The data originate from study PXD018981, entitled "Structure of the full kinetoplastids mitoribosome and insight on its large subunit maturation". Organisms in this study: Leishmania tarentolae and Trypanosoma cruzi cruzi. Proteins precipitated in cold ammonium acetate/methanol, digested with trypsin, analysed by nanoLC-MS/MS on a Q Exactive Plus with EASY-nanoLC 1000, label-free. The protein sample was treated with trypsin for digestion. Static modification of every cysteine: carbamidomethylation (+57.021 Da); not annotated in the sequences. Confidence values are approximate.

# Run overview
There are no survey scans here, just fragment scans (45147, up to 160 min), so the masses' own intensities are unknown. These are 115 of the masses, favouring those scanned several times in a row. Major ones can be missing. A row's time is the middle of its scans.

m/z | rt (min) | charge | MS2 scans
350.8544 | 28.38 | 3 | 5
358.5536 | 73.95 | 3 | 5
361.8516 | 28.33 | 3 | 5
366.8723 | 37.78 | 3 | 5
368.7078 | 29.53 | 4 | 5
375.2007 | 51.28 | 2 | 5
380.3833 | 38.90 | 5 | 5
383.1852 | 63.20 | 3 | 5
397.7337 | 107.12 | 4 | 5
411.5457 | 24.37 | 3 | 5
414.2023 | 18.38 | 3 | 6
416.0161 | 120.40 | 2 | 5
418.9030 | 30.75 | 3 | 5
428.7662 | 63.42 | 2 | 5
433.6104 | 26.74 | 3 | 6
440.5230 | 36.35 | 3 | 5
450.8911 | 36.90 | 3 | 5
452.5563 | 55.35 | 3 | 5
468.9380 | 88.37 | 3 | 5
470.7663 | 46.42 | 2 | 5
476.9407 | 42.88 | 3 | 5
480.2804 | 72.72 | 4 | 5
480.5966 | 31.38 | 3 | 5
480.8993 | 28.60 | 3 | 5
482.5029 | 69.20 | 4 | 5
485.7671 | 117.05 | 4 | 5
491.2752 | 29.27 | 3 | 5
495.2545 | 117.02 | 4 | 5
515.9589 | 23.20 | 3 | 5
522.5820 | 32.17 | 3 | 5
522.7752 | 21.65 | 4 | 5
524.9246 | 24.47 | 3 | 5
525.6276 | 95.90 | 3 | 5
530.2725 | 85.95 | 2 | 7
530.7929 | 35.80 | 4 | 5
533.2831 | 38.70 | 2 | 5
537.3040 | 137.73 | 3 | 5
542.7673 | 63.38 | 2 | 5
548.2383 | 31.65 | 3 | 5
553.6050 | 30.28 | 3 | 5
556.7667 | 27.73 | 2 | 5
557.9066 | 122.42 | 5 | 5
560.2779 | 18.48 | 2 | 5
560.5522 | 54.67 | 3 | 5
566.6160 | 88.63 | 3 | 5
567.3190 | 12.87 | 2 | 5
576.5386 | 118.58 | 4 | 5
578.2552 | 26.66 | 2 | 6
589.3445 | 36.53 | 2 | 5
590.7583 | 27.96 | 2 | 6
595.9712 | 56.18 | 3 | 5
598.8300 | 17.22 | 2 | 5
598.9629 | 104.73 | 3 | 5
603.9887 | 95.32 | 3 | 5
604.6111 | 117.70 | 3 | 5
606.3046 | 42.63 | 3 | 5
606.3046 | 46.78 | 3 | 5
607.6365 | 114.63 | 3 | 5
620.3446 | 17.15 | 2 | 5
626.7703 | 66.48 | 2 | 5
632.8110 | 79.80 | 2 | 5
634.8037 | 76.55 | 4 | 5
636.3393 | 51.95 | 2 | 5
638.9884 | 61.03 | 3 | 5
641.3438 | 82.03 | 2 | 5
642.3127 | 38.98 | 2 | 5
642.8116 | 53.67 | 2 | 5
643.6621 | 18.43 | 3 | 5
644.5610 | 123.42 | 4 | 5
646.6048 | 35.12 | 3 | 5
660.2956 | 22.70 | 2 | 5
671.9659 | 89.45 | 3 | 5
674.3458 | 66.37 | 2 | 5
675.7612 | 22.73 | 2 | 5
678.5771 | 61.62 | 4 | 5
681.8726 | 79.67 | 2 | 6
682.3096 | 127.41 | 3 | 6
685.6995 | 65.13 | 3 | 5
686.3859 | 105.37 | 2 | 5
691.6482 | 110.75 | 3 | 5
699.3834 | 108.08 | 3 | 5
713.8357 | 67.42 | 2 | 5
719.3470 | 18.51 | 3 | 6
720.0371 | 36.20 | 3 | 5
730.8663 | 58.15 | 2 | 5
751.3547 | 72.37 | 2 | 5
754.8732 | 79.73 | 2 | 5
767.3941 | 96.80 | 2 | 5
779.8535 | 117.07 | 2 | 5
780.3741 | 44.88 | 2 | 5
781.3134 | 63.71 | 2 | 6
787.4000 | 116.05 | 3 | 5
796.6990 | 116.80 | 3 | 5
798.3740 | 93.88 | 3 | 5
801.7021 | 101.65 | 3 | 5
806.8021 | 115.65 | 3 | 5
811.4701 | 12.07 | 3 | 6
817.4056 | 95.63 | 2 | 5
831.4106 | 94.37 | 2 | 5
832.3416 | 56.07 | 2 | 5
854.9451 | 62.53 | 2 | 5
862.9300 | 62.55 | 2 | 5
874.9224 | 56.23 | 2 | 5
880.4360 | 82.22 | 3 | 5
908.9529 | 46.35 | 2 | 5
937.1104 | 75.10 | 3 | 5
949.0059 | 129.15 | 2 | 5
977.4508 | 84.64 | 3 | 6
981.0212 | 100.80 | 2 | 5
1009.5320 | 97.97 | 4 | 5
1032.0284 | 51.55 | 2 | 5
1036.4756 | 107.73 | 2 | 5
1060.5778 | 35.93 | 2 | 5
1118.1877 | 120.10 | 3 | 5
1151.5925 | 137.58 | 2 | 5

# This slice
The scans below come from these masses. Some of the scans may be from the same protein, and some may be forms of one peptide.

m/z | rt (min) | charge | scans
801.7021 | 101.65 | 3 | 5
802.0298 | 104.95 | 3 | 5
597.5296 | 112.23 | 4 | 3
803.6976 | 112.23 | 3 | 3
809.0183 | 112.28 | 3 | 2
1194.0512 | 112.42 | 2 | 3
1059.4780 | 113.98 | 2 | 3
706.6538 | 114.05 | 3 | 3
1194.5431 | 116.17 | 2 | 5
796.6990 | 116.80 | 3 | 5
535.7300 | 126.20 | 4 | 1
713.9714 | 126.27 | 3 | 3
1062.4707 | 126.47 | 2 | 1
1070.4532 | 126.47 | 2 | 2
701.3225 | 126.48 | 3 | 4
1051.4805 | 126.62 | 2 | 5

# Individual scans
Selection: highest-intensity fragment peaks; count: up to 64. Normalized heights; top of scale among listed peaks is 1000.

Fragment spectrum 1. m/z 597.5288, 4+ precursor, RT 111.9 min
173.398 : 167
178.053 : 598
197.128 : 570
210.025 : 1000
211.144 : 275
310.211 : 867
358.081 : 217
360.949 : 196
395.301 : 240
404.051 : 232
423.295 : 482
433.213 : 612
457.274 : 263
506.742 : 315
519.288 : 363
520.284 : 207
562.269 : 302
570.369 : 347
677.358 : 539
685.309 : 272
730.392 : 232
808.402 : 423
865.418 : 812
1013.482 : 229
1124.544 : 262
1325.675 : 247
Leading candidate: IPVIFCCENNQFGMGTSKER, confident
From: Pyruvate dehydrogenase E1 component subunit alpha (C3747_2g671, O96865, Trypanosoma cruzi)
Assigned peaks: {"197.13": "internal-PV", "211.14": "b2", "310.21": "b3", "395.30": "a4", "423.30": "b4", "433.21": "y8++", "506.74": "y9++", "519.29": "y4", "562.27": "y10-NH3++", "570.37": "b5", "677.36": "y6", "730.39": "b6", "808.40": "y7", "865.42": "y8"}

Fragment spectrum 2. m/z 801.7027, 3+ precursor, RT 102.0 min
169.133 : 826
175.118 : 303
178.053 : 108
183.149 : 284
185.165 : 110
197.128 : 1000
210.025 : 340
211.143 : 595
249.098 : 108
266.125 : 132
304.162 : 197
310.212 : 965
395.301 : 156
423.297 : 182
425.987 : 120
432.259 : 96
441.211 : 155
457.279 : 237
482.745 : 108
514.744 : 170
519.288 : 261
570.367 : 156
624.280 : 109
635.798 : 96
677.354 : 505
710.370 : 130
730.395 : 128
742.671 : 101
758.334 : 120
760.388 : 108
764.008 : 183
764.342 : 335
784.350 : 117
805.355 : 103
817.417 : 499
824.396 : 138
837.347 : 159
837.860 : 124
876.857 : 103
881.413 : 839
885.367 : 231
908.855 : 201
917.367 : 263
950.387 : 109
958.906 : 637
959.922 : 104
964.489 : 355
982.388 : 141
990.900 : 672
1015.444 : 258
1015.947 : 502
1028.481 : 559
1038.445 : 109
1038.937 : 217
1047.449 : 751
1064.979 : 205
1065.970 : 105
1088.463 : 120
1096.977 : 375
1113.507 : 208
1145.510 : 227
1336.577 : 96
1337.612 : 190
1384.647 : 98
Compared with scan 1, the neutral mass is about 16.00 Da heavier. Recurring here: scan 1's b2, b3, b4, b5, b6, y4 and y6. Moved by the same mass, divided by the ion's charge: scan 1's y7 to 824.40, y8 to 881.41, y8++ to 441.21, y9++ to 514.74.
Leading candidate: IPVIFCCENNQFGM[+15.9949]GTSKER, confident
From: Pyruvate dehydrogenase E1 component subunit alpha (C3747_2g671, O96865, Trypanosoma cruzi)
Assigned peaks: {"169.13": "internal-PV-CO", "175.12": "y1", "183.15": "a2", "197.13": "internal-PV", "211.14": "b2", "304.16": "y2", "310.21": "b3", "395.30": "a4", "423.30": "b4", "432.26": "y3", "441.21": "y8++", "457.28": "internal-PVIF", "482.75": "y9-CH4SO++", "514.74": "y9++", "519.29": "y4", "570.37": "b5", "635.80": "y11++", "677.35": "y6", "730.40": "b6", "764.01": "y19+++", "764.34": "y19+++ iso1", "805.36": "y14-CH4SO++", "817.42": "y8-CH4SO", "824.40": "y7", "837.35": "y14++", "881.41": "y8", "885.37": "y15-CH4SO++", "908.86": "y15-NH3++", "917.37": "y15++", "958.91": "y16-CH4SO++", "964.49": "y9-CH4SO", "982.39": "y16-NH3++", "990.90": "y16++", "1015.44": "y17-CH4SO++", "1015.95": "y17-CH4SO++ iso1", "1028.48": "y9", "1038.45": "y17-H2O++", "1038.94": "y17-NH3++", "1047.45": "y17++", "1064.98": "y18-CH4SO++", "1088.46": "y18-NH3++", "1096.98": "y18++", "1113.51": "y19-CH4SO++", "1145.51": "y19++", "1384.65": "y12"}

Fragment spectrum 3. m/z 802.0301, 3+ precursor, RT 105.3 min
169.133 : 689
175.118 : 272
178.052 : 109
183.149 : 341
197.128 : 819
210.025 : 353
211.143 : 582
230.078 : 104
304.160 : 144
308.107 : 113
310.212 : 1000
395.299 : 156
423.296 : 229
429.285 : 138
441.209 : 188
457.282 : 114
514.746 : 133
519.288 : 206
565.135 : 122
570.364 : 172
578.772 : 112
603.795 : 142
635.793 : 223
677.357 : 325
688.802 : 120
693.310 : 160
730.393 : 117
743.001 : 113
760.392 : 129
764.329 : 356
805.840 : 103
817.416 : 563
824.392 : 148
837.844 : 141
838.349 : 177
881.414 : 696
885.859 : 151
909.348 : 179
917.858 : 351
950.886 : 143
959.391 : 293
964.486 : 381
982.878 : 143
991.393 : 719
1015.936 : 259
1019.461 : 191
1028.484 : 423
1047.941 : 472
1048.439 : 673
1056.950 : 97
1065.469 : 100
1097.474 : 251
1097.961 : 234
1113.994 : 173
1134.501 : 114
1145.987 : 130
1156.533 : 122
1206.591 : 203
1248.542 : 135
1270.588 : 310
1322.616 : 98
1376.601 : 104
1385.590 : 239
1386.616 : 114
Against scan 2, the neutral mass is about 0.98 Da heavier. The peaks in common include that scan's y4, y6, y7, y8, y8++, y9, y9++ and y11++. Moved by the same mass, divided by the ion's charge: that scan's y14++ to 837.84, y15++ to 917.86, y16++ to 991.39, y17++ to 1047.94, y18++ to 1097.47.
Leading candidate: IPVIFCCEN[+0.9840]NQFGM[+15.9949]GTSKER, confident
From: Pyruvate dehydrogenase E1 component subunit alpha (C3747_2g671, O96865, Trypanosoma cruzi)
Assigned peaks: {"169.13": "internal-PV-CO", "175.12": "y1", "183.15": "a2", "197.13": "internal-PV", "211.14": "b2", "230.08": "internal-N[+0.9840]N", "304.16": "y2", "308.11": "internal-FC", "310.21": "b3", "395.30": "a4", "423.30": "b4", "441.21": "y8++", "457.28": "internal-PVIF", "514.75": "y9++", "519.29": "y4", "565.14": "internal-CCEN[+0.9840]", "570.36": "b5", "578.77": "y10++", "603.80": "y11-CH4SO++", "635.79": "y11++", "677.36": "y6", "693.31": "y12++", "730.39": "b6", "760.39": "y7-CH4SO", "764.33": "y19+++", "805.84": "y14-CH4SO++", "817.42": "y8-CH4SO", "824.39": "y7", "837.84": "y14++", "838.35": "y14++ iso1", "881.41": "y8", "885.86": "y15-CH4SO++", "909.35": "y15-NH3++", "917.86": "y15++", "959.39": "y16-CH4SO++", "964.49": "y9-CH4SO", "982.88": "y16-NH3++", "991.39": "y16++", "1015.94": "y17-CH4SO++", "1019.46": "b8", "1028.48": "y9", "1047.94": "y17++", "1048.44": "y17++ iso1", "1065.47": "y18-CH4SO++", "1097.47": "y18++", "1113.99": "y19-CH4SO++", "1134.50": "b9", "1145.99": "y19++", "1156.53": "y10", "1206.59": "y11-CH4SO", "1248.54": "b10", "1270.59": "y11", "1376.60": "b11"}

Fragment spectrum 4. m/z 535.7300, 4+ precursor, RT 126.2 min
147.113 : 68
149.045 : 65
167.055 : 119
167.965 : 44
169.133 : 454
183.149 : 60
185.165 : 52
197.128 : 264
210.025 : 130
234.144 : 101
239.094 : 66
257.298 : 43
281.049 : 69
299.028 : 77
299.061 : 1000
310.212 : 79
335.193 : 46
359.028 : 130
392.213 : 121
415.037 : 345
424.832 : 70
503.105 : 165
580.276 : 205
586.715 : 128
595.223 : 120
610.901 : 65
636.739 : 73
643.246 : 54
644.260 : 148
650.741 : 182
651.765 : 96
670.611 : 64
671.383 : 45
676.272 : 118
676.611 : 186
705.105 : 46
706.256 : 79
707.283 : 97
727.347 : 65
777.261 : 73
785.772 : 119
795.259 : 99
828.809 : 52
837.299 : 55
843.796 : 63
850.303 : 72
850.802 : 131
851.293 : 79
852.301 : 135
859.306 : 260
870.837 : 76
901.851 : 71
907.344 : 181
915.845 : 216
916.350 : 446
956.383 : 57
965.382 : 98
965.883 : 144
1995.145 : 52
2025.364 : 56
Against scan 2, the neutral mass is about 263.20 Da lighter. The peaks in common include scan 2's b3. Moved by the same mass, divided by the ion's charge: scan 2's y15++ to 785.77 (y13++ here), y16++ to 859.31 (y14++ here), y17++ to 915.85 (y15++ here), y18++ to 965.38 (y16++ here).
Leading candidate: IPVIFCCENNQFGMGTSK plus a calcium ion in place of two protons (+37.947 Da), site not determined, fairly confident
From: Pyruvate dehydrogenase E1 component subunit alpha (C3747_2g671, O96865, Trypanosoma cruzi)
Assigned peaks: {"147.11": "y1", "183.15": "a2", "234.14": "y2", "310.21": "b3", "335.19": "y3", "392.21": "y4", "580.28": "y6", "727.35": "y7", "777.26": "y13-NH3++", "785.77": "y13++", "850.30": "y14-H2O++", "850.80": "y14-H2O++ iso1", "859.31": "y14++", "915.85": "y15++", "916.35": "y15++ iso1", "956.38": "y16-H2O++", "965.38": "y16++", "965.88": "y16++ iso1"}

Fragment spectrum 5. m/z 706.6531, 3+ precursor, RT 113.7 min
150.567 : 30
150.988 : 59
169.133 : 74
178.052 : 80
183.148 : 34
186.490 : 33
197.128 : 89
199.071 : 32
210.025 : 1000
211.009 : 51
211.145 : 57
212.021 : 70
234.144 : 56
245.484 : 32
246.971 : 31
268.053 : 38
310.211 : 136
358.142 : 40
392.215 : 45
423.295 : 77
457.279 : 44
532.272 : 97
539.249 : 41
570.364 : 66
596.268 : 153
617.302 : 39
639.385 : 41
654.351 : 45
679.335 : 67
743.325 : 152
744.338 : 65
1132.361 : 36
Against scan 2, the neutral mass is about 285.15 Da lighter. The peaks in common include scan 2's b2, b3, b4 and b5. Shifted by that mass: scan 2's y4 to 234.14 (y2 here), y6 to 392.22 (y4 here), y7 to 539.25 (y5 here), y8 to 596.27 (y6 here).
Leading candidate: IPVIFCCENNQFGM[+15.9949]GTSK, confident
From: Pyruvate dehydrogenase E1 component subunit alpha (C3747_2g671, O96865, Trypanosoma cruzi)
Assigned peaks: {"183.15": "a2", "211.15": "b2", "234.14": "y2", "310.21": "b3", "392.22": "y4", "423.30": "b4", "457.28": "internal-PVIF", "532.27": "y6-CH4SO", "539.25": "y5", "570.36": "b5", "596.27": "y6", "679.34": "y7-CH4SO"}

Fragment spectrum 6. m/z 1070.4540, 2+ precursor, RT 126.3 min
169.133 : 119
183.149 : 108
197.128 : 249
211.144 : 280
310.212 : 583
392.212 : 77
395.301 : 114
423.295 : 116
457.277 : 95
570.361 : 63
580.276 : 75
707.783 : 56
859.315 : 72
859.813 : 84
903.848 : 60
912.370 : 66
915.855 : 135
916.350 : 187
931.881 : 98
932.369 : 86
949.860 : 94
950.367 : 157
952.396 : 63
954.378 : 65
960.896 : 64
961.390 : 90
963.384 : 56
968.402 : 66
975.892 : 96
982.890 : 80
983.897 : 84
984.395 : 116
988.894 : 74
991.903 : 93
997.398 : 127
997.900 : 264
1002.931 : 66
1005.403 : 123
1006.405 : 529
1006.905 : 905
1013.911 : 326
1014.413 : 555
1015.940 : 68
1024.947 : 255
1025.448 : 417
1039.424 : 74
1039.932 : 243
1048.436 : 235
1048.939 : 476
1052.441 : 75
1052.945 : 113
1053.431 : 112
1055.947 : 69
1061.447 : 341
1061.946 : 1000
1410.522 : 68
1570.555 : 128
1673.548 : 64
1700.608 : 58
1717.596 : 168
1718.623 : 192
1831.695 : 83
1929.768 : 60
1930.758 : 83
Leading candidate: IPVIFCCENNQFGMGTSK and a calcium ion in place of two protons (+37.947 Da), position not fixed by the fragments, tentative
From: Pyruvate dehydrogenase E1 component subunit alpha (C3747_2g671, O96865, Trypanosoma cruzi), if the peptide is right
Assigned peaks: {"183.15": "a2", "211.14": "b2", "310.21": "b3", "392.21": "y4", "395.30": "a4", "423.30": "b4", "457.28": "internal-PVIF", "570.36": "b5", "580.28": "y6", "859.32": "y14++", "859.81": "y14++ iso1", "915.86": "y15++", "916.35": "y15++ iso1", "1005.40": "y17-NH3++", "1013.91": "y17++", "1014.41": "y17++ iso1", "1039.42": "b8-H2O", "1061.45": "p-H2O++", "1061.95": "p-NH3++", "1410.52": "y12", "1570.56": "y13", "1700.61": "y14-NH3", "1717.60": "y14", "1929.77": "y16", "1930.76": "y16 iso1"}

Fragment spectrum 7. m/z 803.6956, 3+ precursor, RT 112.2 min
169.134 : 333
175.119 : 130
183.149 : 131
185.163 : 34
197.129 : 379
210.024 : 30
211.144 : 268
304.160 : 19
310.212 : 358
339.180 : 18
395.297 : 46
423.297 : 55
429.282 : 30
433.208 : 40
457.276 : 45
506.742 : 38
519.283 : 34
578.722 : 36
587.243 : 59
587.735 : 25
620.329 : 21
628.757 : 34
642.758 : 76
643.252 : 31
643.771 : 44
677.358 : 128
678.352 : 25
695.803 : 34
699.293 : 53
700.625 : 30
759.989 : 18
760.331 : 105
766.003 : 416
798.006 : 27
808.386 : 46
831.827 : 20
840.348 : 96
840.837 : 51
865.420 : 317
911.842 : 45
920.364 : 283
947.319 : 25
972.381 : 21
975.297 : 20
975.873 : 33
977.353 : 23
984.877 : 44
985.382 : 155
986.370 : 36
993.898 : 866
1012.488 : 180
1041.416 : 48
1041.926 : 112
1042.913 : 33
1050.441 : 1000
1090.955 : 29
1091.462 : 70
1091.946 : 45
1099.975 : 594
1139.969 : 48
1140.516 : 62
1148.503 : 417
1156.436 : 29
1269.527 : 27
Compared with scan 1, this peptide measures about 21.98 Da heavier. The peaks in common include scan 1's b2, b3, b4, y4, y6, y8, y8++ and y9++.
Leading candidate: IPVIFCCENNQFGMGTSKER plus a sodium ion in place of a proton (+21.982 Da), site not determined, fairly confident
From: Pyruvate dehydrogenase E1 component subunit alpha (C3747_2g671, O96865, Trypanosoma cruzi)
Assigned peaks: {"169.13": "internal-PV-CO", "175.12": "y1", "183.15": "a2", "197.13": "internal-PV", "211.14": "b2", "304.16": "y2", "310.21": "b3", "339.18": "y6++", "423.30": "b4", "433.21": "y8++", "506.74": "y9++", "519.28": "y4", "620.33": "y5", "677.36": "y6", "700.63": "y17+++", "760.33": "y13++", "766.00": "y19+++", "831.83": "y14-NH3++", "840.35": "y14++", "865.42": "y8", "911.84": "y15-NH3++", "920.36": "y15++", "985.38": "y16-NH3++", "993.90": "y16++", "1012.49": "y9", "1041.93": "y17-NH3++", "1050.44": "y17++", "1090.96": "y18-H2O++", "1091.46": "y18-NH3++", "1099.98": "y18++", "1148.50": "y19++", "1269.53": "b10"}

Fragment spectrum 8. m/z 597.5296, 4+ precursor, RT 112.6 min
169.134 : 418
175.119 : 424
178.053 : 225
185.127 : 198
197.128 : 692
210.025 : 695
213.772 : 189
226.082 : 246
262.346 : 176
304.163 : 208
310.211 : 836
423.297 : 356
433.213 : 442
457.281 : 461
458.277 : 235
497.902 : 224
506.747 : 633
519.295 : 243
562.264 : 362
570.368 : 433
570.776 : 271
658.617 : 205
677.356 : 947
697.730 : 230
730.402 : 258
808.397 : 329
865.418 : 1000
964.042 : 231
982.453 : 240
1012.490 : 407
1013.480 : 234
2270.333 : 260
The same precursor as scan 1. Recurring here: scan 1's b5, b6, y4, y6, y7, y8, y8++ and y9++.
Leading candidate: IPVIFCCENNQFGMGTSKER, confident
From: Pyruvate dehydrogenase E1 component subunit alpha (C3747_2g671, O96865, Trypanosoma cruzi)
Assigned peaks: {"169.13": "internal-PV-CO", "175.12": "y1", "197.13": "internal-PV", "304.16": "y2", "310.21": "b3", "423.30": "b4", "433.21": "y8++", "457.28": "internal-PVIF", "506.75": "y9++", "519.30": "y4", "562.26": "y10-NH3++", "570.37": "b5", "570.78": "y10++", "677.36": "y6", "730.40": "b6", "808.40": "y7", "865.42": "y8", "1012.49": "y9"}

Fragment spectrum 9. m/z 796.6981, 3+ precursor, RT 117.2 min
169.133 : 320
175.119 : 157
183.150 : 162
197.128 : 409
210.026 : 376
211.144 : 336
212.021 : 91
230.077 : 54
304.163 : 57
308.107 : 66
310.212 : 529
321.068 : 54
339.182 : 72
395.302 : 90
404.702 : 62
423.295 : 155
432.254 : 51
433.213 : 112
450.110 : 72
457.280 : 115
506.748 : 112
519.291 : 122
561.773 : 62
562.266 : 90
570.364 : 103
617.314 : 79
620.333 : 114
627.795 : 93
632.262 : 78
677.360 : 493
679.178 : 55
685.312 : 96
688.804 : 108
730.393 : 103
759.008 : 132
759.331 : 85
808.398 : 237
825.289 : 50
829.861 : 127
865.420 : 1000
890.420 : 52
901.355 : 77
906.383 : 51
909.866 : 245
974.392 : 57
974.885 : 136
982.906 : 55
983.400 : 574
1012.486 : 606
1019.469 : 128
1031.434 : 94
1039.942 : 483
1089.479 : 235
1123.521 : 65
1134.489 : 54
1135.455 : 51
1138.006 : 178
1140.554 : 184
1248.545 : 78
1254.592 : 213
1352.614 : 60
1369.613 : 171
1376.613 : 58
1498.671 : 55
Relative to scan 8, the neutral mass is about 0.98 Da heavier. The peaks in common include scan 8's y2, y4, y6, y7, y8, y8++, y9 and y9++.
Leading candidate: IPVIFCCEN[+0.9840]NQFGMGTSKER, confident
From: Pyruvate dehydrogenase E1 component subunit alpha (C3747_2g671, O96865, Trypanosoma cruzi)
Assigned peaks: {"169.13": "internal-PV-CO", "175.12": "y1", "183.15": "a2", "197.13": "internal-PV", "211.14": "b2", "230.08": "internal-N[+0.9840]N", "304.16": "y2", "308.11": "internal-FC", "310.21": "b3", "321.07": "internal-CC", "339.18": "y6++", "395.30": "a4", "404.70": "y7++", "423.30": "b4", "432.25": "y3", "433.21": "y8++", "450.11": "internal-CCE", "457.28": "internal-PVIF", "506.75": "y9++", "519.29": "y4", "561.77": "y10-H2O++", "562.27": "y10-NH3++", "570.36": "b5", "617.31": "internal-PVIFC", "620.33": "y5", "627.80": "y11++", "677.36": "y6", "685.31": "y12++", "730.39": "b6", "759.01": "y19+++", "808.40": "y7", "829.86": "y14++", "865.42": "y8", "890.42": "b7", "901.36": "y15-NH3++", "909.87": "y15++", "974.39": "y16-H2O++", "974.89": "y16-NH3++", "983.40": "y16++", "1012.49": "y9", "1019.47": "b8", "1031.43": "y17-NH3++", "1039.94": "y17++", "1089.48": "y18++", "1123.52": "y10-NH3", "1134.49": "b9", "1138.01": "y19++", "1140.55": "y10", "1248.55": "b10", "1254.59": "y11", "1352.61": "y12-NH3", "1369.61": "y12", "1376.61": "b11", "1498.67": "y13"}

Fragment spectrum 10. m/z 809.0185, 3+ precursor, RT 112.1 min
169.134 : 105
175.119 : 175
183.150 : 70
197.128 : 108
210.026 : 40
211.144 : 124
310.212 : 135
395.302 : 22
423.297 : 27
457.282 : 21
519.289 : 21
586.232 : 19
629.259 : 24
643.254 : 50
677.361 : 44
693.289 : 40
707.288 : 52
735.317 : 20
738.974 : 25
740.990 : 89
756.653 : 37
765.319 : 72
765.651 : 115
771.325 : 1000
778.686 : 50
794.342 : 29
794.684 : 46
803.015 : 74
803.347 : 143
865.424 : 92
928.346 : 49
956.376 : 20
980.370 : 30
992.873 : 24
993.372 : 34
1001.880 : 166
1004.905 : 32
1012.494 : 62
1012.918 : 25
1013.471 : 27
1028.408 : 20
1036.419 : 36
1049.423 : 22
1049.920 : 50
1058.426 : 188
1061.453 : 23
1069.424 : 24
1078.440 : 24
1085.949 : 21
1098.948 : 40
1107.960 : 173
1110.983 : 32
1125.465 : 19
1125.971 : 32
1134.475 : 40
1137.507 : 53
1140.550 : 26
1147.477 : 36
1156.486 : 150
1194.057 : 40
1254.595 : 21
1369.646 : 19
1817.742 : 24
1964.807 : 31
Compared with scan 8, the neutral mass is about 37.94 Da heavier. Shared peaks include that scan's b3, b4, y1, y4, y6, y8 and y9.
Leading candidate: IPVIFCCENNQFGMGTSKER with a calcium ion in place of two protons (+37.947 Da) (unlocalised), fairly confident
From: Pyruvate dehydrogenase E1 component subunit alpha (C3747_2g671, O96865, Trypanosoma cruzi)
Assigned peaks: {"169.13": "internal-PV-CO", "175.12": "y1", "183.15": "a2", "197.13": "internal-PV", "211.14": "b2", "310.21": "b3", "395.30": "a4", "423.30": "b4", "457.28": "internal-PVIF", "519.29": "y4", "677.36": "y6", "738.97": "y18+++", "771.33": "y19+++", "803.02": "p-H2O+++", "803.35": "p-NH3+++", "865.42": "y8", "928.35": "y15++", "992.87": "y16-H2O++", "993.37": "y16-NH3++", "1001.88": "y16++", "1012.49": "y9", "1049.42": "y17-H2O++", "1049.92": "y17-NH3++", "1058.43": "y17++", "1061.45": "b18++", "1098.95": "y18-H2O++", "1107.96": "y18++", "1125.97": "b19++", "1140.55": "y10", "1147.48": "y19-H2O++", "1156.49": "y19++", "1254.60": "y11"}

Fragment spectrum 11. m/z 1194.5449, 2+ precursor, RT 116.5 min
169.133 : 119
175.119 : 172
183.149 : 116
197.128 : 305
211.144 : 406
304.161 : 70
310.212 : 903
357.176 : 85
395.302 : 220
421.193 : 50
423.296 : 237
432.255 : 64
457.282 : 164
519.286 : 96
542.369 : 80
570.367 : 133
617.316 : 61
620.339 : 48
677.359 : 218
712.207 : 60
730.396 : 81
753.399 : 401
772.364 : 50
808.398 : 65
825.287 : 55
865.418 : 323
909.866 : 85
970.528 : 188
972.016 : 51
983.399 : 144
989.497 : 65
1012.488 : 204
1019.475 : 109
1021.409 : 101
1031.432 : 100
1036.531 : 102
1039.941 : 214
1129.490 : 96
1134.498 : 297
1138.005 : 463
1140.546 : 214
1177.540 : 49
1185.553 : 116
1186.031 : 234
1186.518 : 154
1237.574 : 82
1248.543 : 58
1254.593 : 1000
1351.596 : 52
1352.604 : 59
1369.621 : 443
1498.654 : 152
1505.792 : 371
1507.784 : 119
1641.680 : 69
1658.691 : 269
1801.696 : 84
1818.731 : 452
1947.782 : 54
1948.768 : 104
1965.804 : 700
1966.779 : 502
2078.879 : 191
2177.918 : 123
Same neutral mass as scan 9, in a different charge state. Recurring here: scan 9's y10, y11, y12, y13, y15++, y16++, y17++ and y19++.
Leading candidate: IPVIFCCEN[+0.9840]NQFGMGTSKER, confident
From: Pyruvate dehydrogenase E1 component subunit alpha (C3747_2g671, O96865, Trypanosoma cruzi)
Assigned peaks: {"169.13": "internal-PV-CO", "175.12": "y1", "183.15": "a2", "197.13": "internal-PV", "211.14": "b2", "304.16": "y2", "310.21": "b3", "395.30": "a4", "421.19": "internal-IFC", "423.30": "b4", "432.26": "y3", "457.28": "internal-PVIF", "519.29": "y4", "542.37": "a5", "570.37": "b5", "617.32": "internal-PVIFC", "620.34": "y5", "677.36": "y6", "730.40": "b6", "808.40": "y7", "865.42": "y8", "909.87": "y15++", "983.40": "y16++", "1012.49": "y9", "1019.48": "b8", "1031.43": "y17-NH3++", "1039.94": "y17++", "1129.49": "y19-NH3++", "1134.50": "b9", "1138.01": "y19++", "1140.55": "y10", "1186.03": "p-NH3++", "1237.57": "y11-NH3", "1248.54": "b10", "1254.59": "y11", "1351.60": "y12-H2O", "1352.60": "y12-NH3", "1369.62": "y12", "1498.65": "y13", "1641.68": "y14-NH3", "1658.69": "y14", "1801.70": "y15-NH3", "1818.73": "y15", "1947.78": "y16-H2O", "1948.77": "y16-NH3", "1965.80": "y16", "2078.88": "y17", "2177.92": "y18"}

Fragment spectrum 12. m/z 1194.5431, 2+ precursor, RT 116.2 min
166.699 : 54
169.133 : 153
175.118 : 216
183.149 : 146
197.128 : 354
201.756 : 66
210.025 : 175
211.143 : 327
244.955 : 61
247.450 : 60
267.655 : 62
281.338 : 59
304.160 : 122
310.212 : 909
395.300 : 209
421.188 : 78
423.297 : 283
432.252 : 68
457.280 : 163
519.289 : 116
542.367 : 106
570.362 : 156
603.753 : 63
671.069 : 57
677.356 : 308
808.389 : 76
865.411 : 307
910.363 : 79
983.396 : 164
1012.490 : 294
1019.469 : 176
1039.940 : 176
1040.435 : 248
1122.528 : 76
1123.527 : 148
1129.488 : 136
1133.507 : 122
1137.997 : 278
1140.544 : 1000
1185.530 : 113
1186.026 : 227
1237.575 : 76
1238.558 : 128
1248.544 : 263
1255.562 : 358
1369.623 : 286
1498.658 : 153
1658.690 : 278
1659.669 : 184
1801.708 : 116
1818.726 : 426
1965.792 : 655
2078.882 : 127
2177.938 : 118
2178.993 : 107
The same neutral mass as scan 9, at another charge. A modification may sit on another residue here, which would move the fragments between the two sites. The peaks in common include scan 9's y8, y9, y10, y12, y13, y16++, y17++ and y19++.
Leading candidate: IPVIFCCENN[+0.9840]QFGMGTSKER, confident
From: Pyruvate dehydrogenase E1 component subunit alpha (C3747_2g671, O96865, Trypanosoma cruzi)
Assigned peaks: {"169.13": "internal-PV-CO", "175.12": "y1", "183.15": "a2", "197.13": "internal-PV", "211.14": "b2", "304.16": "y2", "310.21": "b3", "395.30": "a4", "421.19": "internal-IFC", "423.30": "b4", "432.25": "y3", "457.28": "internal-PVIF", "519.29": "y4", "542.37": "a5", "570.36": "b5", "677.36": "y6", "808.39": "y7", "865.41": "y8", "983.40": "y16++", "1012.49": "y9", "1019.47": "b8", "1039.94": "y17++", "1040.44": "y17++ iso1", "1122.53": "y10-H2O", "1123.53": "y10-NH3", "1129.49": "y19-NH3++", "1133.51": "b9", "1138.00": "y19++", "1140.54": "y10", "1185.53": "p-H2O++", "1186.03": "p-NH3++", "1237.58": "y11-H2O", "1238.56": "y11-NH3", "1248.54": "b10", "1255.56": "y11", "1369.62": "y12", "1498.66": "y13", "1658.69": "y14", "1801.71": "y15-NH3", "1818.73": "y15", "1965.79": "y16", "2078.88": "y17", "2177.94": "y18"}

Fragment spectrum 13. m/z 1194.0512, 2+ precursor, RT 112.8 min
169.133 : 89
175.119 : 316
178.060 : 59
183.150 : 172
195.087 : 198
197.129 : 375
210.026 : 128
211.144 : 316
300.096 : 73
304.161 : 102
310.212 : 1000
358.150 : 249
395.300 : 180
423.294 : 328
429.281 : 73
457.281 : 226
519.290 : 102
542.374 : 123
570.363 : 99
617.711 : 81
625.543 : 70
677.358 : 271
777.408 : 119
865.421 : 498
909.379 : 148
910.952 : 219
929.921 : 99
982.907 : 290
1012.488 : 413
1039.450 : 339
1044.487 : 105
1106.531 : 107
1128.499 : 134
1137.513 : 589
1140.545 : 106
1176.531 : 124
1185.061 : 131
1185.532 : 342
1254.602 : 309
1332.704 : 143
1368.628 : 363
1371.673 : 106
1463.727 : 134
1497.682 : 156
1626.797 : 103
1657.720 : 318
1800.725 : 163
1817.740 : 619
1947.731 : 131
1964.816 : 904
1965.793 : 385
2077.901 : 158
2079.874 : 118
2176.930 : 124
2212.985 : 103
The same neutral mass as scan 8, in a different charge state and at about the same time. Shared peaks include that scan's b4, b5, y1, y2, y4, y6, y8 and y9.
Leading candidate: IPVIFCCENNQFGMGTSKER, confident
From: Pyruvate dehydrogenase E1 component subunit alpha (C3747_2g671, O96865, Trypanosoma cruzi)
Assigned peaks: {"169.13": "internal-PV-CO", "175.12": "y1", "183.15": "a2", "197.13": "internal-PV", "211.14": "b2", "304.16": "y2", "310.21": "b3", "395.30": "a4", "423.29": "b4", "457.28": "internal-PVIF", "519.29": "y4", "542.37": "a5", "570.36": "b5", "677.36": "y6", "865.42": "y8", "909.38": "y15++", "982.91": "y16++", "1012.49": "y9", "1039.45": "y17++", "1128.50": "y19-H2O++", "1137.51": "y19++", "1140.55": "y10", "1185.06": "p-H2O++", "1185.53": "p-NH3++", "1254.60": "y11", "1368.63": "y12", "1497.68": "y13", "1657.72": "y14", "1800.73": "y15-NH3", "1817.74": "y15", "1964.82": "y16", "2077.90": "y17", "2176.93": "y18", "2212.99": "b19"}

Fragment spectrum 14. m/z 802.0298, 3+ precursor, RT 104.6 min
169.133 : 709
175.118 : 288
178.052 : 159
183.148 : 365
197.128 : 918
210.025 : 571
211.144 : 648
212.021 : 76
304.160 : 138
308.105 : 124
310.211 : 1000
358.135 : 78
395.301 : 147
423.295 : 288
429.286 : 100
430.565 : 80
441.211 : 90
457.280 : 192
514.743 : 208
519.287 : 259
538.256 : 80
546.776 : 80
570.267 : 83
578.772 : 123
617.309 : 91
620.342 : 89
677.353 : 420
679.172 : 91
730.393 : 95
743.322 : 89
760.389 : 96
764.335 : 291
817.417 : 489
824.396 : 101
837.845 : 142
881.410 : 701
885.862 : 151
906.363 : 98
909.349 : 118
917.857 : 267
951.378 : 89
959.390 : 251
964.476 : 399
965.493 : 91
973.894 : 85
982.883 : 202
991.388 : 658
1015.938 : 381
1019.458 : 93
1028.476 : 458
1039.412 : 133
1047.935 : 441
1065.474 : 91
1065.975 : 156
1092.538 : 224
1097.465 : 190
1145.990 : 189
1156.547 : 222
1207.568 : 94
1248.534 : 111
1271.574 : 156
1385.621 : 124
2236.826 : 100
Same precursor as scan 3. A modification may sit on another residue here, which would move the fragments between the two sites. Shared peaks include that scan's y10++, y14++, y15++, y16++, y17++, y18++, y19++ and y19+++.
Leading candidate: IPVIFCCENN[+0.9840]QFGM[+15.9949]GTSKER, fairly confident; alternatively IPVIFCCEN[+0.9840]NQFGM[+15.9949]GTSKER, doubtful
These differ only in where the modification sits.
From: Pyruvate dehydrogenase E1 component subunit alpha (C3747_2g671, O96865, Trypanosoma cruzi)
Assigned peaks (top candidate): {"169.13": "internal-PV-CO", "175.12": "y1", "183.15": "a2", "197.13": "internal-PV", "211.14": "b2", "304.16": "y2", "308.11": "internal-FC", "310.21": "b3", "358.14": "internal-NN[+0.9840]Q", "395.30": "a4", "423.30": "b4", "441.21": "y8++", "457.28": "internal-PVIF", "514.74": "y9++", "519.29": "y4", "546.78": "y10-CH4SO++", "578.77": "y10++", "617.31": "internal-PVIFC", "620.34": "y5", "677.35": "y6", "730.39": "b6", "760.39": "y7-CH4SO", "764.34": "y19+++", "817.42": "y8-CH4SO", "824.40": "y7", "837.85": "y14++", "881.41": "y8", "885.86": "y15-CH4SO++", "909.35": "y15-NH3++", "917.86": "y15++", "959.39": "y16-CH4SO++", "964.48": "y9-CH4SO", "982.88": "y16-NH3++", "991.39": "y16++", "1015.94": "y17-CH4SO++", "1019.46": "b8", "1028.48": "y9", "1039.41": "y17-NH3++", "1047.94": "y17++", "1065.47": "y18-CH4SO++", "1065.98": "y18-CH4SO++ iso1", "1092.54": "y10-CH4SO", "1097.47": "y18++", "1145.99": "y19++", "1156.55": "y10", "1207.57": "y11-CH4SO", "1248.53": "b10", "1271.57": "y11", "1385.62": "y12"}

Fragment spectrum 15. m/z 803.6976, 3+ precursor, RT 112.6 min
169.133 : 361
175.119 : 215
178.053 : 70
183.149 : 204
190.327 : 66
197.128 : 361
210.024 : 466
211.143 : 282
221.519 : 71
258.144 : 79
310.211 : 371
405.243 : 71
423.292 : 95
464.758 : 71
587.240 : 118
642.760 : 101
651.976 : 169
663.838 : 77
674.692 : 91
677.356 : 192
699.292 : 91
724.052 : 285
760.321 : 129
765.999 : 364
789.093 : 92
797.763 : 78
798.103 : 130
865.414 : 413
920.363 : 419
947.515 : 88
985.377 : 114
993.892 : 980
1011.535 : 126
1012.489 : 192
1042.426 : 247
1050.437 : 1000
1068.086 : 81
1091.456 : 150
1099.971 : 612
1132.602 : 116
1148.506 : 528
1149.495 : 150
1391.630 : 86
Same precursor as scan 7 and at about the same time. The peaks in common include scan 7's y9, y13++, y15++, y16++, y17++, y18++, y19++ and y19+++.
Leading candidate: IPVIFCCENNQFGMGTSKER with a sodium ion in place of a proton (+21.982 Da); the site is not settled, fairly confident
From: Pyruvate dehydrogenase E1 component subunit alpha (C3747_2g671, O96865, Trypanosoma cruzi)
Assigned peaks: {"169.13": "internal-PV-CO", "175.12": "y1", "183.15": "a2", "197.13": "internal-PV", "211.14": "b2", "258.14": "internal-KE", "310.21": "b3", "423.29": "b4", "677.36": "y6", "760.32": "y13++", "766.00": "y19+++", "865.41": "y8", "920.36": "y15++", "985.38": "y16-NH3++", "993.89": "y16++", "1012.49": "y9", "1050.44": "y17++", "1091.46": "y18-NH3++", "1099.97": "y18++", "1148.51": "y19++"}

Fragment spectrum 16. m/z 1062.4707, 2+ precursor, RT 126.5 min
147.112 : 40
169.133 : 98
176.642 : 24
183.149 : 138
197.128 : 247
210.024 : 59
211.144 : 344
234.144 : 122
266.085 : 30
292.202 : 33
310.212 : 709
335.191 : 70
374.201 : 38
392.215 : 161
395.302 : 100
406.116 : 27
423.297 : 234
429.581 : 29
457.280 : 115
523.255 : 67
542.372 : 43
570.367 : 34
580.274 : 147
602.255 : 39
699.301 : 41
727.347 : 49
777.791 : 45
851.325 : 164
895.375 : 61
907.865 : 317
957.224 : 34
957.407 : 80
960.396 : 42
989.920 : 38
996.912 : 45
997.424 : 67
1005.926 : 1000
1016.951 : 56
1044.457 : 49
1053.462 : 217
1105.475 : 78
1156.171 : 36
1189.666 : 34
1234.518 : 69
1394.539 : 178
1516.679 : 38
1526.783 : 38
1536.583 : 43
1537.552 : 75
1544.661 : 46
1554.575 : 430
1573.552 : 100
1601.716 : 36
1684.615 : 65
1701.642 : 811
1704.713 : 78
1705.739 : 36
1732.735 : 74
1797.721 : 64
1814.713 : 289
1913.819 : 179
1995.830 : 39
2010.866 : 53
Compared with scan 7, this peptide measures about 285.14 Da lighter. The peaks in common include scan 7's b2, b3 and b4. Moved by the same mass: that scan's y4 to 234.14 (y2 here), y5 to 335.19 (y3 here), y6 to 392.22 (y4 here), y8 to 580.27 (y6 here), y9 to 727.35 (y7 here).
Leading candidate: IPVIFCCENNQFGMGTSK, carrying a sodium ion in place of a proton (+21.982 Da) at an undetermined site, fairly confident
From: Pyruvate dehydrogenase E1 component subunit alpha (C3747_2g671, O96865, Trypanosoma cruzi)
Assigned peaks: {"147.11": "y1", "169.13": "internal-PV-CO", "183.15": "a2", "197.13": "internal-PV", "211.14": "b2", "234.14": "y2", "292.20": "b3-H2O", "310.21": "b3", "335.19": "y3", "374.20": "y4-H2O", "392.22": "y4", "395.30": "a4", "423.30": "b4", "457.28": "internal-PVIF", "523.26": "y5", "542.37": "a5", "570.37": "b5", "580.27": "y6", "727.35": "y7", "777.79": "y13++", "851.33": "y14++", "907.87": "y15++", "957.41": "y16++", "996.91": "y17-H2O++", "997.42": "y17-NH3++", "1005.93": "y17++", "1053.46": "p-H2O++", "1234.52": "y11", "1394.54": "y12", "1536.58": "y13-H2O", "1537.55": "y13-NH3", "1544.66": "b12", "1554.58": "y13", "1684.62": "y14-NH3", "1701.64": "y14", "1732.74": "b14", "1797.72": "y15-NH3", "1814.71": "y15", "1913.82": "y16", "2010.87": "y17"}

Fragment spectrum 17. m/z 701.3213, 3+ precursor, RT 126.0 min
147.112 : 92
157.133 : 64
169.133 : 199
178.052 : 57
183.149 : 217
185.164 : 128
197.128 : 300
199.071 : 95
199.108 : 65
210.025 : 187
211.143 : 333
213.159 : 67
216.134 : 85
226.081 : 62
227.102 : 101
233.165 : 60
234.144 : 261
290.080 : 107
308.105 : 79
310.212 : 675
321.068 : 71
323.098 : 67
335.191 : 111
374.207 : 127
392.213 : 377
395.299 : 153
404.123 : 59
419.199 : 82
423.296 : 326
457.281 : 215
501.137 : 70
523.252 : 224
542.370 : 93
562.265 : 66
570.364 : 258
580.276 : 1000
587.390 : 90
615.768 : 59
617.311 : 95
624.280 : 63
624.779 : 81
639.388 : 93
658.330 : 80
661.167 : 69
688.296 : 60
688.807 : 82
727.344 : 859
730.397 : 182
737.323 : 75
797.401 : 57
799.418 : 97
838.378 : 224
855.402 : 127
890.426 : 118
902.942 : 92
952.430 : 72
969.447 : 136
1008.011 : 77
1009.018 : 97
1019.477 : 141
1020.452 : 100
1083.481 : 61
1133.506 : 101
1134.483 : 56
Compared with scan 5, this peptide measures about 16.00 Da lighter. The peaks in common include that scan's b2, b3, b4, b5, y2 and y4. Moved by the same mass: scan 5's y5 to 523.25, y6 to 580.28.
Leading candidate: IPVIFCCENNQFGMGTSK, confident
From: Pyruvate dehydrogenase E1 component subunit alpha (C3747_2g671, O96865, Trypanosoma cruzi)
Assigned peaks: {"147.11": "y1", "169.13": "internal-PV-CO", "183.15": "a2", "185.16": "internal-VI-CO", "197.13": "internal-PV", "211.14": "b2", "213.16": "internal-VI", "216.13": "y2-H2O", "234.14": "y2", "290.08": "internal-CE", "308.11": "internal-FC", "310.21": "b3", "321.07": "internal-CC", "335.19": "y3", "374.21": "y4-H2O", "392.21": "y4", "395.30": "a4", "404.12": "internal-CEN", "419.20": "y8-H2O++", "423.30": "b4", "457.28": "internal-PVIF", "523.25": "y5", "542.37": "a5", "562.27": "y6-H2O", "570.36": "b5", "580.28": "y6", "617.31": "internal-PVIFC", "727.34": "y7", "730.40": "b6", "838.38": "y8-NH3", "855.40": "y8", "890.43": "b7", "969.45": "y9", "1083.48": "y10", "1133.51": "b9"}

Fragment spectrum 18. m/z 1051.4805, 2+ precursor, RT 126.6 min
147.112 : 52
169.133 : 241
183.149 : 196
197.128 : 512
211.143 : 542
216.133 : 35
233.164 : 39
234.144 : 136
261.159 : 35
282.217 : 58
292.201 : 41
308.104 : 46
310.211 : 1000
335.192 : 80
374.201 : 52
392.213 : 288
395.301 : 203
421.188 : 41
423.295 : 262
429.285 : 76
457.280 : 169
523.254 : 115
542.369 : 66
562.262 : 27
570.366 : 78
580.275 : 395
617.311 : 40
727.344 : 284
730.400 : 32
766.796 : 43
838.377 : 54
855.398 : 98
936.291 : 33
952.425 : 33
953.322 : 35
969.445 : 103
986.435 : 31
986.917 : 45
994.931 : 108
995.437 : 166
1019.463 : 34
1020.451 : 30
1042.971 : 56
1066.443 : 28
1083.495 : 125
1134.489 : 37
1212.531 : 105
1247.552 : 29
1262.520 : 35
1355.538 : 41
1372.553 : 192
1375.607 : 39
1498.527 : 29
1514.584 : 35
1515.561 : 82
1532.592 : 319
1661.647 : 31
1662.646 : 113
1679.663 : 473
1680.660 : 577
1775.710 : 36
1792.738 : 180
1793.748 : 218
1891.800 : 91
Same neutral mass as scan 17, in a different charge state. The peaks in common include that scan's y3, y4, y5, y6, y7, y8, y9 and y10.
Leading candidate: IPVIFCCENNQFGMGTSK, confident
From: Pyruvate dehydrogenase E1 component subunit alpha (C3747_2g671, O96865, Trypanosoma cruzi)
Assigned peaks: {"147.11": "y1", "169.13": "internal-PV-CO", "183.15": "a2", "197.13": "internal-PV", "211.14": "b2", "216.13": "y2-H2O", "233.16": "internal-IF-CO", "234.14": "y2", "261.16": "internal-IF", "282.22": "a3", "292.20": "b3-H2O", "308.10": "internal-FC", "310.21": "b3", "335.19": "y3", "374.20": "y4-H2O", "392.21": "y4", "395.30": "a4", "421.19": "internal-IFC", "423.30": "b4", "457.28": "internal-PVIF", "523.25": "y5", "542.37": "a5", "562.26": "y6-H2O", "570.37": "b5", "580.28": "y6", "617.31": "internal-PVIFC", "727.34": "y7", "730.40": "b6", "766.80": "y13++", "838.38": "y8-NH3", "855.40": "y8", "952.43": "y9-NH3", "969.45": "y9", "986.44": "y17-NH3++", "994.93": "y17++", "995.44": "y17++ iso1", "1019.46": "b8", "1042.97": "p-NH3++", "1083.50": "y10", "1212.53": "y11", "1247.55": "b10", "1355.54": "y12-NH3", "1372.55": "y12", "1375.61": "b11", "1514.58": "y13-H2O", "1515.56": "y13-NH3", "1532.59": "y13", "1661.65": "y14-H2O", "1662.65": "y14-NH3", "1679.66": "y14", "1680.66": "y14 iso1", "1775.71": "y15-NH3", "1792.74": "y15", "1793.75": "y15 iso1", "1891.80": "y16"}

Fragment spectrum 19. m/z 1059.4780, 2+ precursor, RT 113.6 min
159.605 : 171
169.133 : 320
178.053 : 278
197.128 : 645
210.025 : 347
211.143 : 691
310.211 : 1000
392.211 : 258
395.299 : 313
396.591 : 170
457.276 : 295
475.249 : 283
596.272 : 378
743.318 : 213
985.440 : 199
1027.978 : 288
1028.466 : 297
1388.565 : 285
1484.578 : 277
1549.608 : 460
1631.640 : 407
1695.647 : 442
The same neutral mass as scan 5, in a different charge state and at about the same time. Shared peaks include that scan's b2, b3, y4 and y6.
Leading candidate: IPVIFCCENNQFGM[+15.9949]GTSK, fairly confident
From: Pyruvate dehydrogenase E1 component subunit alpha (C3747_2g671, O96865, Trypanosoma cruzi)
Assigned peaks: {"169.13": "internal-PV-CO", "197.13": "internal-PV", "211.14": "b2", "310.21": "b3", "392.21": "y4", "457.28": "internal-PVIF", "475.25": "y5-CH4SO", "596.27": "y6", "985.44": "y9", "1388.57": "y12", "1484.58": "y13-CH4SO", "1695.65": "y14"}

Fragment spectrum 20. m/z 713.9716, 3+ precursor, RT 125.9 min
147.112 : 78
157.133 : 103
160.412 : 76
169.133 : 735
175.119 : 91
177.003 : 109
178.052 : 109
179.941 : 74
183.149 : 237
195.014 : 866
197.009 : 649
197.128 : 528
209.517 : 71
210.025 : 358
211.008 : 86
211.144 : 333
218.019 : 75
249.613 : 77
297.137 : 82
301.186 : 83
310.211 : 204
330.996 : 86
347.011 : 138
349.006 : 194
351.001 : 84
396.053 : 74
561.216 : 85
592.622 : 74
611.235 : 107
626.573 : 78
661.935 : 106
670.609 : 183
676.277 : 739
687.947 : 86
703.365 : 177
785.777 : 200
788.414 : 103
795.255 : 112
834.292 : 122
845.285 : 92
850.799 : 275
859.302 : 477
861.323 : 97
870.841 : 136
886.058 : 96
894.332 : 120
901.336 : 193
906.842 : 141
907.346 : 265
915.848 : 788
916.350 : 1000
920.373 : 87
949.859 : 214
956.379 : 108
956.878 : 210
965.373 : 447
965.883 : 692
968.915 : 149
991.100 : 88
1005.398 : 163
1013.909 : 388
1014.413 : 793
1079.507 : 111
Leading candidate: IPVIFCCENNQFGMGTSK and a calcium ion in place of two protons (+37.947 Da), position not fixed by the fragments, tentative
From: Pyruvate dehydrogenase E1 component subunit alpha (C3747_2g671, O96865, Trypanosoma cruzi), if the peptide is right
Assigned peaks: {"147.11": "y1", "183.15": "a2", "211.14": "b2", "310.21": "b3", "676.28": "y17+++", "785.78": "y13++", "850.80": "y14-NH3++", "859.30": "y14++", "906.84": "y15-H2O++", "907.35": "y15-NH3++", "915.85": "y15++", "916.35": "y15++ iso1", "956.38": "y16-H2O++", "956.88": "y16-NH3++", "965.37": "y16++", "965.88": "y16++ iso1", "1005.40": "y17-NH3++", "1013.91": "y17++", "1014.41": "y17++ iso1"}

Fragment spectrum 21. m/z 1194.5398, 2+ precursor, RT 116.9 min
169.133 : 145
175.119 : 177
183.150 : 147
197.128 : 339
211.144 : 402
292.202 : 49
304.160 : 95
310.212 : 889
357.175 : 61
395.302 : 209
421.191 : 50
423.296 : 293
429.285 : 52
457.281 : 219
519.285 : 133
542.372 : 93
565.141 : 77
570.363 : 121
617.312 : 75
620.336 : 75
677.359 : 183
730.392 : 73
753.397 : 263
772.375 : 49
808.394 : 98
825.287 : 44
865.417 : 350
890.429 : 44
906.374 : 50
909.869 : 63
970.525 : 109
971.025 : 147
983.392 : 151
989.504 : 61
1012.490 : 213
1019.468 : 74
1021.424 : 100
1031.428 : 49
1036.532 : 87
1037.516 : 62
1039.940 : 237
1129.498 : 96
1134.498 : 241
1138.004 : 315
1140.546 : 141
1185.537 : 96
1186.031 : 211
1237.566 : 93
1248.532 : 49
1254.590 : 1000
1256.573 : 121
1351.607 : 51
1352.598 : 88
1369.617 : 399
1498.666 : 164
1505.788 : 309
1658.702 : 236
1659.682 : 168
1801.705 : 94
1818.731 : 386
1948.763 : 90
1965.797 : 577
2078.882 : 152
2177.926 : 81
Same precursor as scan 12. A modification may sit on another residue here, which would move the fragments between the two sites. Recurring here: that scan's y14, y15, y16, y16++, y17, y17++, y18 and y19++.
Leading candidate: IPVIFCCEN[+0.9840]NQFGMGTSKER, confident
From: Pyruvate dehydrogenase E1 component subunit alpha (C3747_2g671, O96865, Trypanosoma cruzi)
Assigned peaks: {"169.13": "internal-PV-CO", "175.12": "y1", "183.15": "a2", "197.13": "internal-PV", "211.14": "b2", "292.20": "b3-H2O", "304.16": "y2", "310.21": "b3", "395.30": "a4", "421.19": "internal-IFC", "423.30": "b4", "457.28": "internal-PVIF", "519.29": "y4", "542.37": "a5", "565.14": "internal-CCEN[+0.9840]", "570.36": "b5", "617.31": "internal-PVIFC", "620.34": "y5", "677.36": "y6", "730.39": "b6", "808.39": "y7", "865.42": "y8", "890.43": "b7", "909.87": "y15++", "983.39": "y16++", "1012.49": "y9", "1019.47": "b8", "1031.43": "y17-NH3++", "1039.94": "y17++", "1129.50": "y19-NH3++", "1134.50": "b9", "1138.00": "y19++", "1140.55": "y10", "1185.54": "p-H2O++", "1186.03": "p-NH3++", "1237.57": "y11-NH3", "1248.53": "b10", "1254.59": "y11", "1351.61": "y12-H2O", "1352.60": "y12-NH3", "1369.62": "y12", "1498.67": "y13", "1658.70": "y14", "1801.71": "y15-NH3", "1818.73": "y15", "1948.76": "y16-NH3", "1965.80": "y16", "2078.88": "y17", "2177.93": "y18"}

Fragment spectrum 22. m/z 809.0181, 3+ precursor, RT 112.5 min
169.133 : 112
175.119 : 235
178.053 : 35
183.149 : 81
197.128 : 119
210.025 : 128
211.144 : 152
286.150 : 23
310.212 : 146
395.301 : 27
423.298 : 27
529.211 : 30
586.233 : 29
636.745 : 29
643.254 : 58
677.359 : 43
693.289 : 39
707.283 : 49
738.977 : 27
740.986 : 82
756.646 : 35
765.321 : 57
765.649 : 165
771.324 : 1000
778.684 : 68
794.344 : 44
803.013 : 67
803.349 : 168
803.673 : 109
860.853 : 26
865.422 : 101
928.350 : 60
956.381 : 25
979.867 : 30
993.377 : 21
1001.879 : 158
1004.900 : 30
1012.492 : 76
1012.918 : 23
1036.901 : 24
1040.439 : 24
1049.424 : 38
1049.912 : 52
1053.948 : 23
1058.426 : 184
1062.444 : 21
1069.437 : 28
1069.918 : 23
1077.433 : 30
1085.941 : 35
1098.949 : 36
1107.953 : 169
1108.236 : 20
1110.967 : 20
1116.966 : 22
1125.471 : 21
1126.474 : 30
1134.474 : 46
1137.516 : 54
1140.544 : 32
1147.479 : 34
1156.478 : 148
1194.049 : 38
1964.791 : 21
The same precursor as scan 10 and at about the same time. The peaks in common include that scan's y10, y15++, y16++, y17++, y18++, y18+++, y19++ and y19+++.
Leading candidate: IPVIFCCENNQFGMGTSKER and a calcium ion in place of two protons (+37.947 Da), position not fixed by the fragments, fairly confident
From: Pyruvate dehydrogenase E1 component subunit alpha (C3747_2g671, O96865, Trypanosoma cruzi)
Assigned peaks: {"169.13": "internal-PV-CO", "175.12": "y1", "183.15": "a2", "197.13": "internal-PV", "211.14": "b2", "286.15": "y2-H2O", "310.21": "b3", "395.30": "a4", "423.30": "b4", "677.36": "y6", "738.98": "y18+++", "771.32": "y19+++", "803.01": "p-H2O+++", "803.35": "p-NH3+++", "865.42": "y8", "928.35": "y15++", "993.38": "y16-NH3++", "1001.88": "y16++", "1012.49": "y9", "1049.42": "y17-H2O++", "1049.91": "y17-NH3++", "1058.43": "y17++", "1098.95": "y18-H2O++", "1107.95": "y18++", "1116.97": "b19-H2O++", "1140.54": "y10", "1147.48": "y19-H2O++", "1156.48": "y19++"}

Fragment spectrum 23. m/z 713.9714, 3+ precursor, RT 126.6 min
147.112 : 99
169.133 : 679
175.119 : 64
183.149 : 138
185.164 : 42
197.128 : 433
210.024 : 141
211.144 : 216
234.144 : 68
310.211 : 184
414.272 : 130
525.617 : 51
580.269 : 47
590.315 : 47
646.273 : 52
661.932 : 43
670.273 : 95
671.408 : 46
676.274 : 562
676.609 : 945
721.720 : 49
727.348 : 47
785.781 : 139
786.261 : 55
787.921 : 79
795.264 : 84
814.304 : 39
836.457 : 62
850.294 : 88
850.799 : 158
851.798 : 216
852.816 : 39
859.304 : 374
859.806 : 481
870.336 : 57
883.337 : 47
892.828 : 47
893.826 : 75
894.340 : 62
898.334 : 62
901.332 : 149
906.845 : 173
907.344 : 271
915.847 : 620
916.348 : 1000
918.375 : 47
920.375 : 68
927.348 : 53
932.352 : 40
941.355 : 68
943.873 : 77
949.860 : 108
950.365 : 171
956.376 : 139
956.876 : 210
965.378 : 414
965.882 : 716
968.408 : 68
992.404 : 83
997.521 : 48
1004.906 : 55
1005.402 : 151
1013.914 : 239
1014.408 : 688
Same neutral mass as scan 4, in a different charge state and at about the same time. Shared peaks include that scan's y1, y2, y6, y7, y13++, y14++, y15++ and y16++.
Leading candidate: IPVIFCCENNQFGMGTSK with a calcium ion in place of two protons (+37.947 Da); the site is not settled, fairly confident
From: Pyruvate dehydrogenase E1 component subunit alpha (C3747_2g671, O96865, Trypanosoma cruzi)
Assigned peaks: {"147.11": "y1", "183.15": "a2", "211.14": "b2", "234.14": "y2", "310.21": "b3", "580.27": "y6", "676.27": "y17+++", "676.61": "y17+++ iso1", "727.35": "y7", "785.78": "y13++", "850.29": "y14-H2O++", "850.80": "y14-NH3++", "859.30": "y14++", "859.81": "y14++ iso1", "906.85": "y15-H2O++", "907.34": "y15-NH3++", "915.85": "y15++", "916.35": "y15++ iso1", "956.38": "y16-H2O++", "956.88": "y16-NH3++", "965.38": "y16++", "965.88": "y16++ iso1", "1004.91": "y17-H2O++", "1005.40": "y17-NH3++", "1013.91": "y17++"}

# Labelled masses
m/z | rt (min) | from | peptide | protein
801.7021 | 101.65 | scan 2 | IPVIFCCENNQFGM[+15.9949]GTSKER | Pyruvate dehydrogenase E1 component subunit alpha (O96865)
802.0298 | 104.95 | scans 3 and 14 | IPVIFCCEN[+0.9840]NQFGM[+15.9949]GTSKER | Pyruvate dehydrogenase E1 component subunit alpha (O96865)
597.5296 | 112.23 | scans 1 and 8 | IPVIFCCENNQFGMGTSKER | Pyruvate dehydrogenase E1 component subunit alpha (O96865)
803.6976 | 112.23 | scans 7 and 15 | IPVIFCCENNQFGMGTSKER, carrying a sodium ion in place of a proton (+21.982 Da) at an undetermined site | Pyruvate dehydrogenase E1 component subunit alpha (O96865)
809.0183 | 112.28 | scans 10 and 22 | IPVIFCCENNQFGMGTSKER with a calcium ion in place of two protons (+37.947 Da); the site is not settled | Pyruvate dehydrogenase E1 component subunit alpha (O96865)
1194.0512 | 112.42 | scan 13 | IPVIFCCENNQFGMGTSKER | Pyruvate dehydrogenase E1 component subunit alpha (O96865)
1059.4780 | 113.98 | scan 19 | IPVIFCCENNQFGM[+15.9949]GTSK | Pyruvate dehydrogenase E1 component subunit alpha (O96865)
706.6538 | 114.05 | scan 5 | IPVIFCCENNQFGM[+15.9949]GTSK | Pyruvate dehydrogenase E1 component subunit alpha (O96865)
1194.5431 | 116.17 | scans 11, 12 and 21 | IPVIFCCEN[+0.9840]NQFGMGTSKER | Pyruvate dehydrogenase E1 component subunit alpha (O96865)
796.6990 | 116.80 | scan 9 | IPVIFCCEN[+0.9840]NQFGMGTSKER | Pyruvate dehydrogenase E1 component subunit alpha (O96865)
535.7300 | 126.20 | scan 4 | IPVIFCCENNQFGMGTSK with a calcium ion in place of two protons (+37.947 Da); the site is not settled | Pyruvate dehydrogenase E1 component subunit alpha (O96865)
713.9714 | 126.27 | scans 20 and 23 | IPVIFCCENNQFGMGTSK, carrying a calcium ion in place of two protons (+37.947 Da) at an undetermined site | Pyruvate dehydrogenase E1 component subunit alpha (O96865)
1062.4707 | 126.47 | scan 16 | IPVIFCCENNQFGMGTSK, carrying a sodium ion in place of a proton (+21.982 Da) at an undetermined site | Pyruvate dehydrogenase E1 component subunit alpha (O96865)
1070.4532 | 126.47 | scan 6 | IPVIFCCENNQFGMGTSK, carrying a calcium ion in place of two protons (+37.947 Da) at an undetermined site (only a guess) | Pyruvate dehydrogenase E1 component subunit alpha (O96865), if the peptide is right
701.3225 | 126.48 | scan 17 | IPVIFCCENNQFGMGTSK | Pyruvate dehydrogenase E1 component subunit alpha (O96865)
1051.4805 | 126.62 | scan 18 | IPVIFCCENNQFGMGTSK | Pyruvate dehydrogenase E1 component subunit alpha (O96865)

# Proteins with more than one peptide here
- Scans 1, 2, 3, 4, 5, 7, 8, 9, 10, 11, 12, 13, 14, 15, 16, 17, 18, 19, 21, 22 and 23: 2 peptides of Pyruvate dehydrogenase E1 component subunit alpha (C3747_2g671, O96865, Trypanosoma cruzi). These scans cover residues 207-226 of its 378 residues. Scans 6 and 20 may belong here too.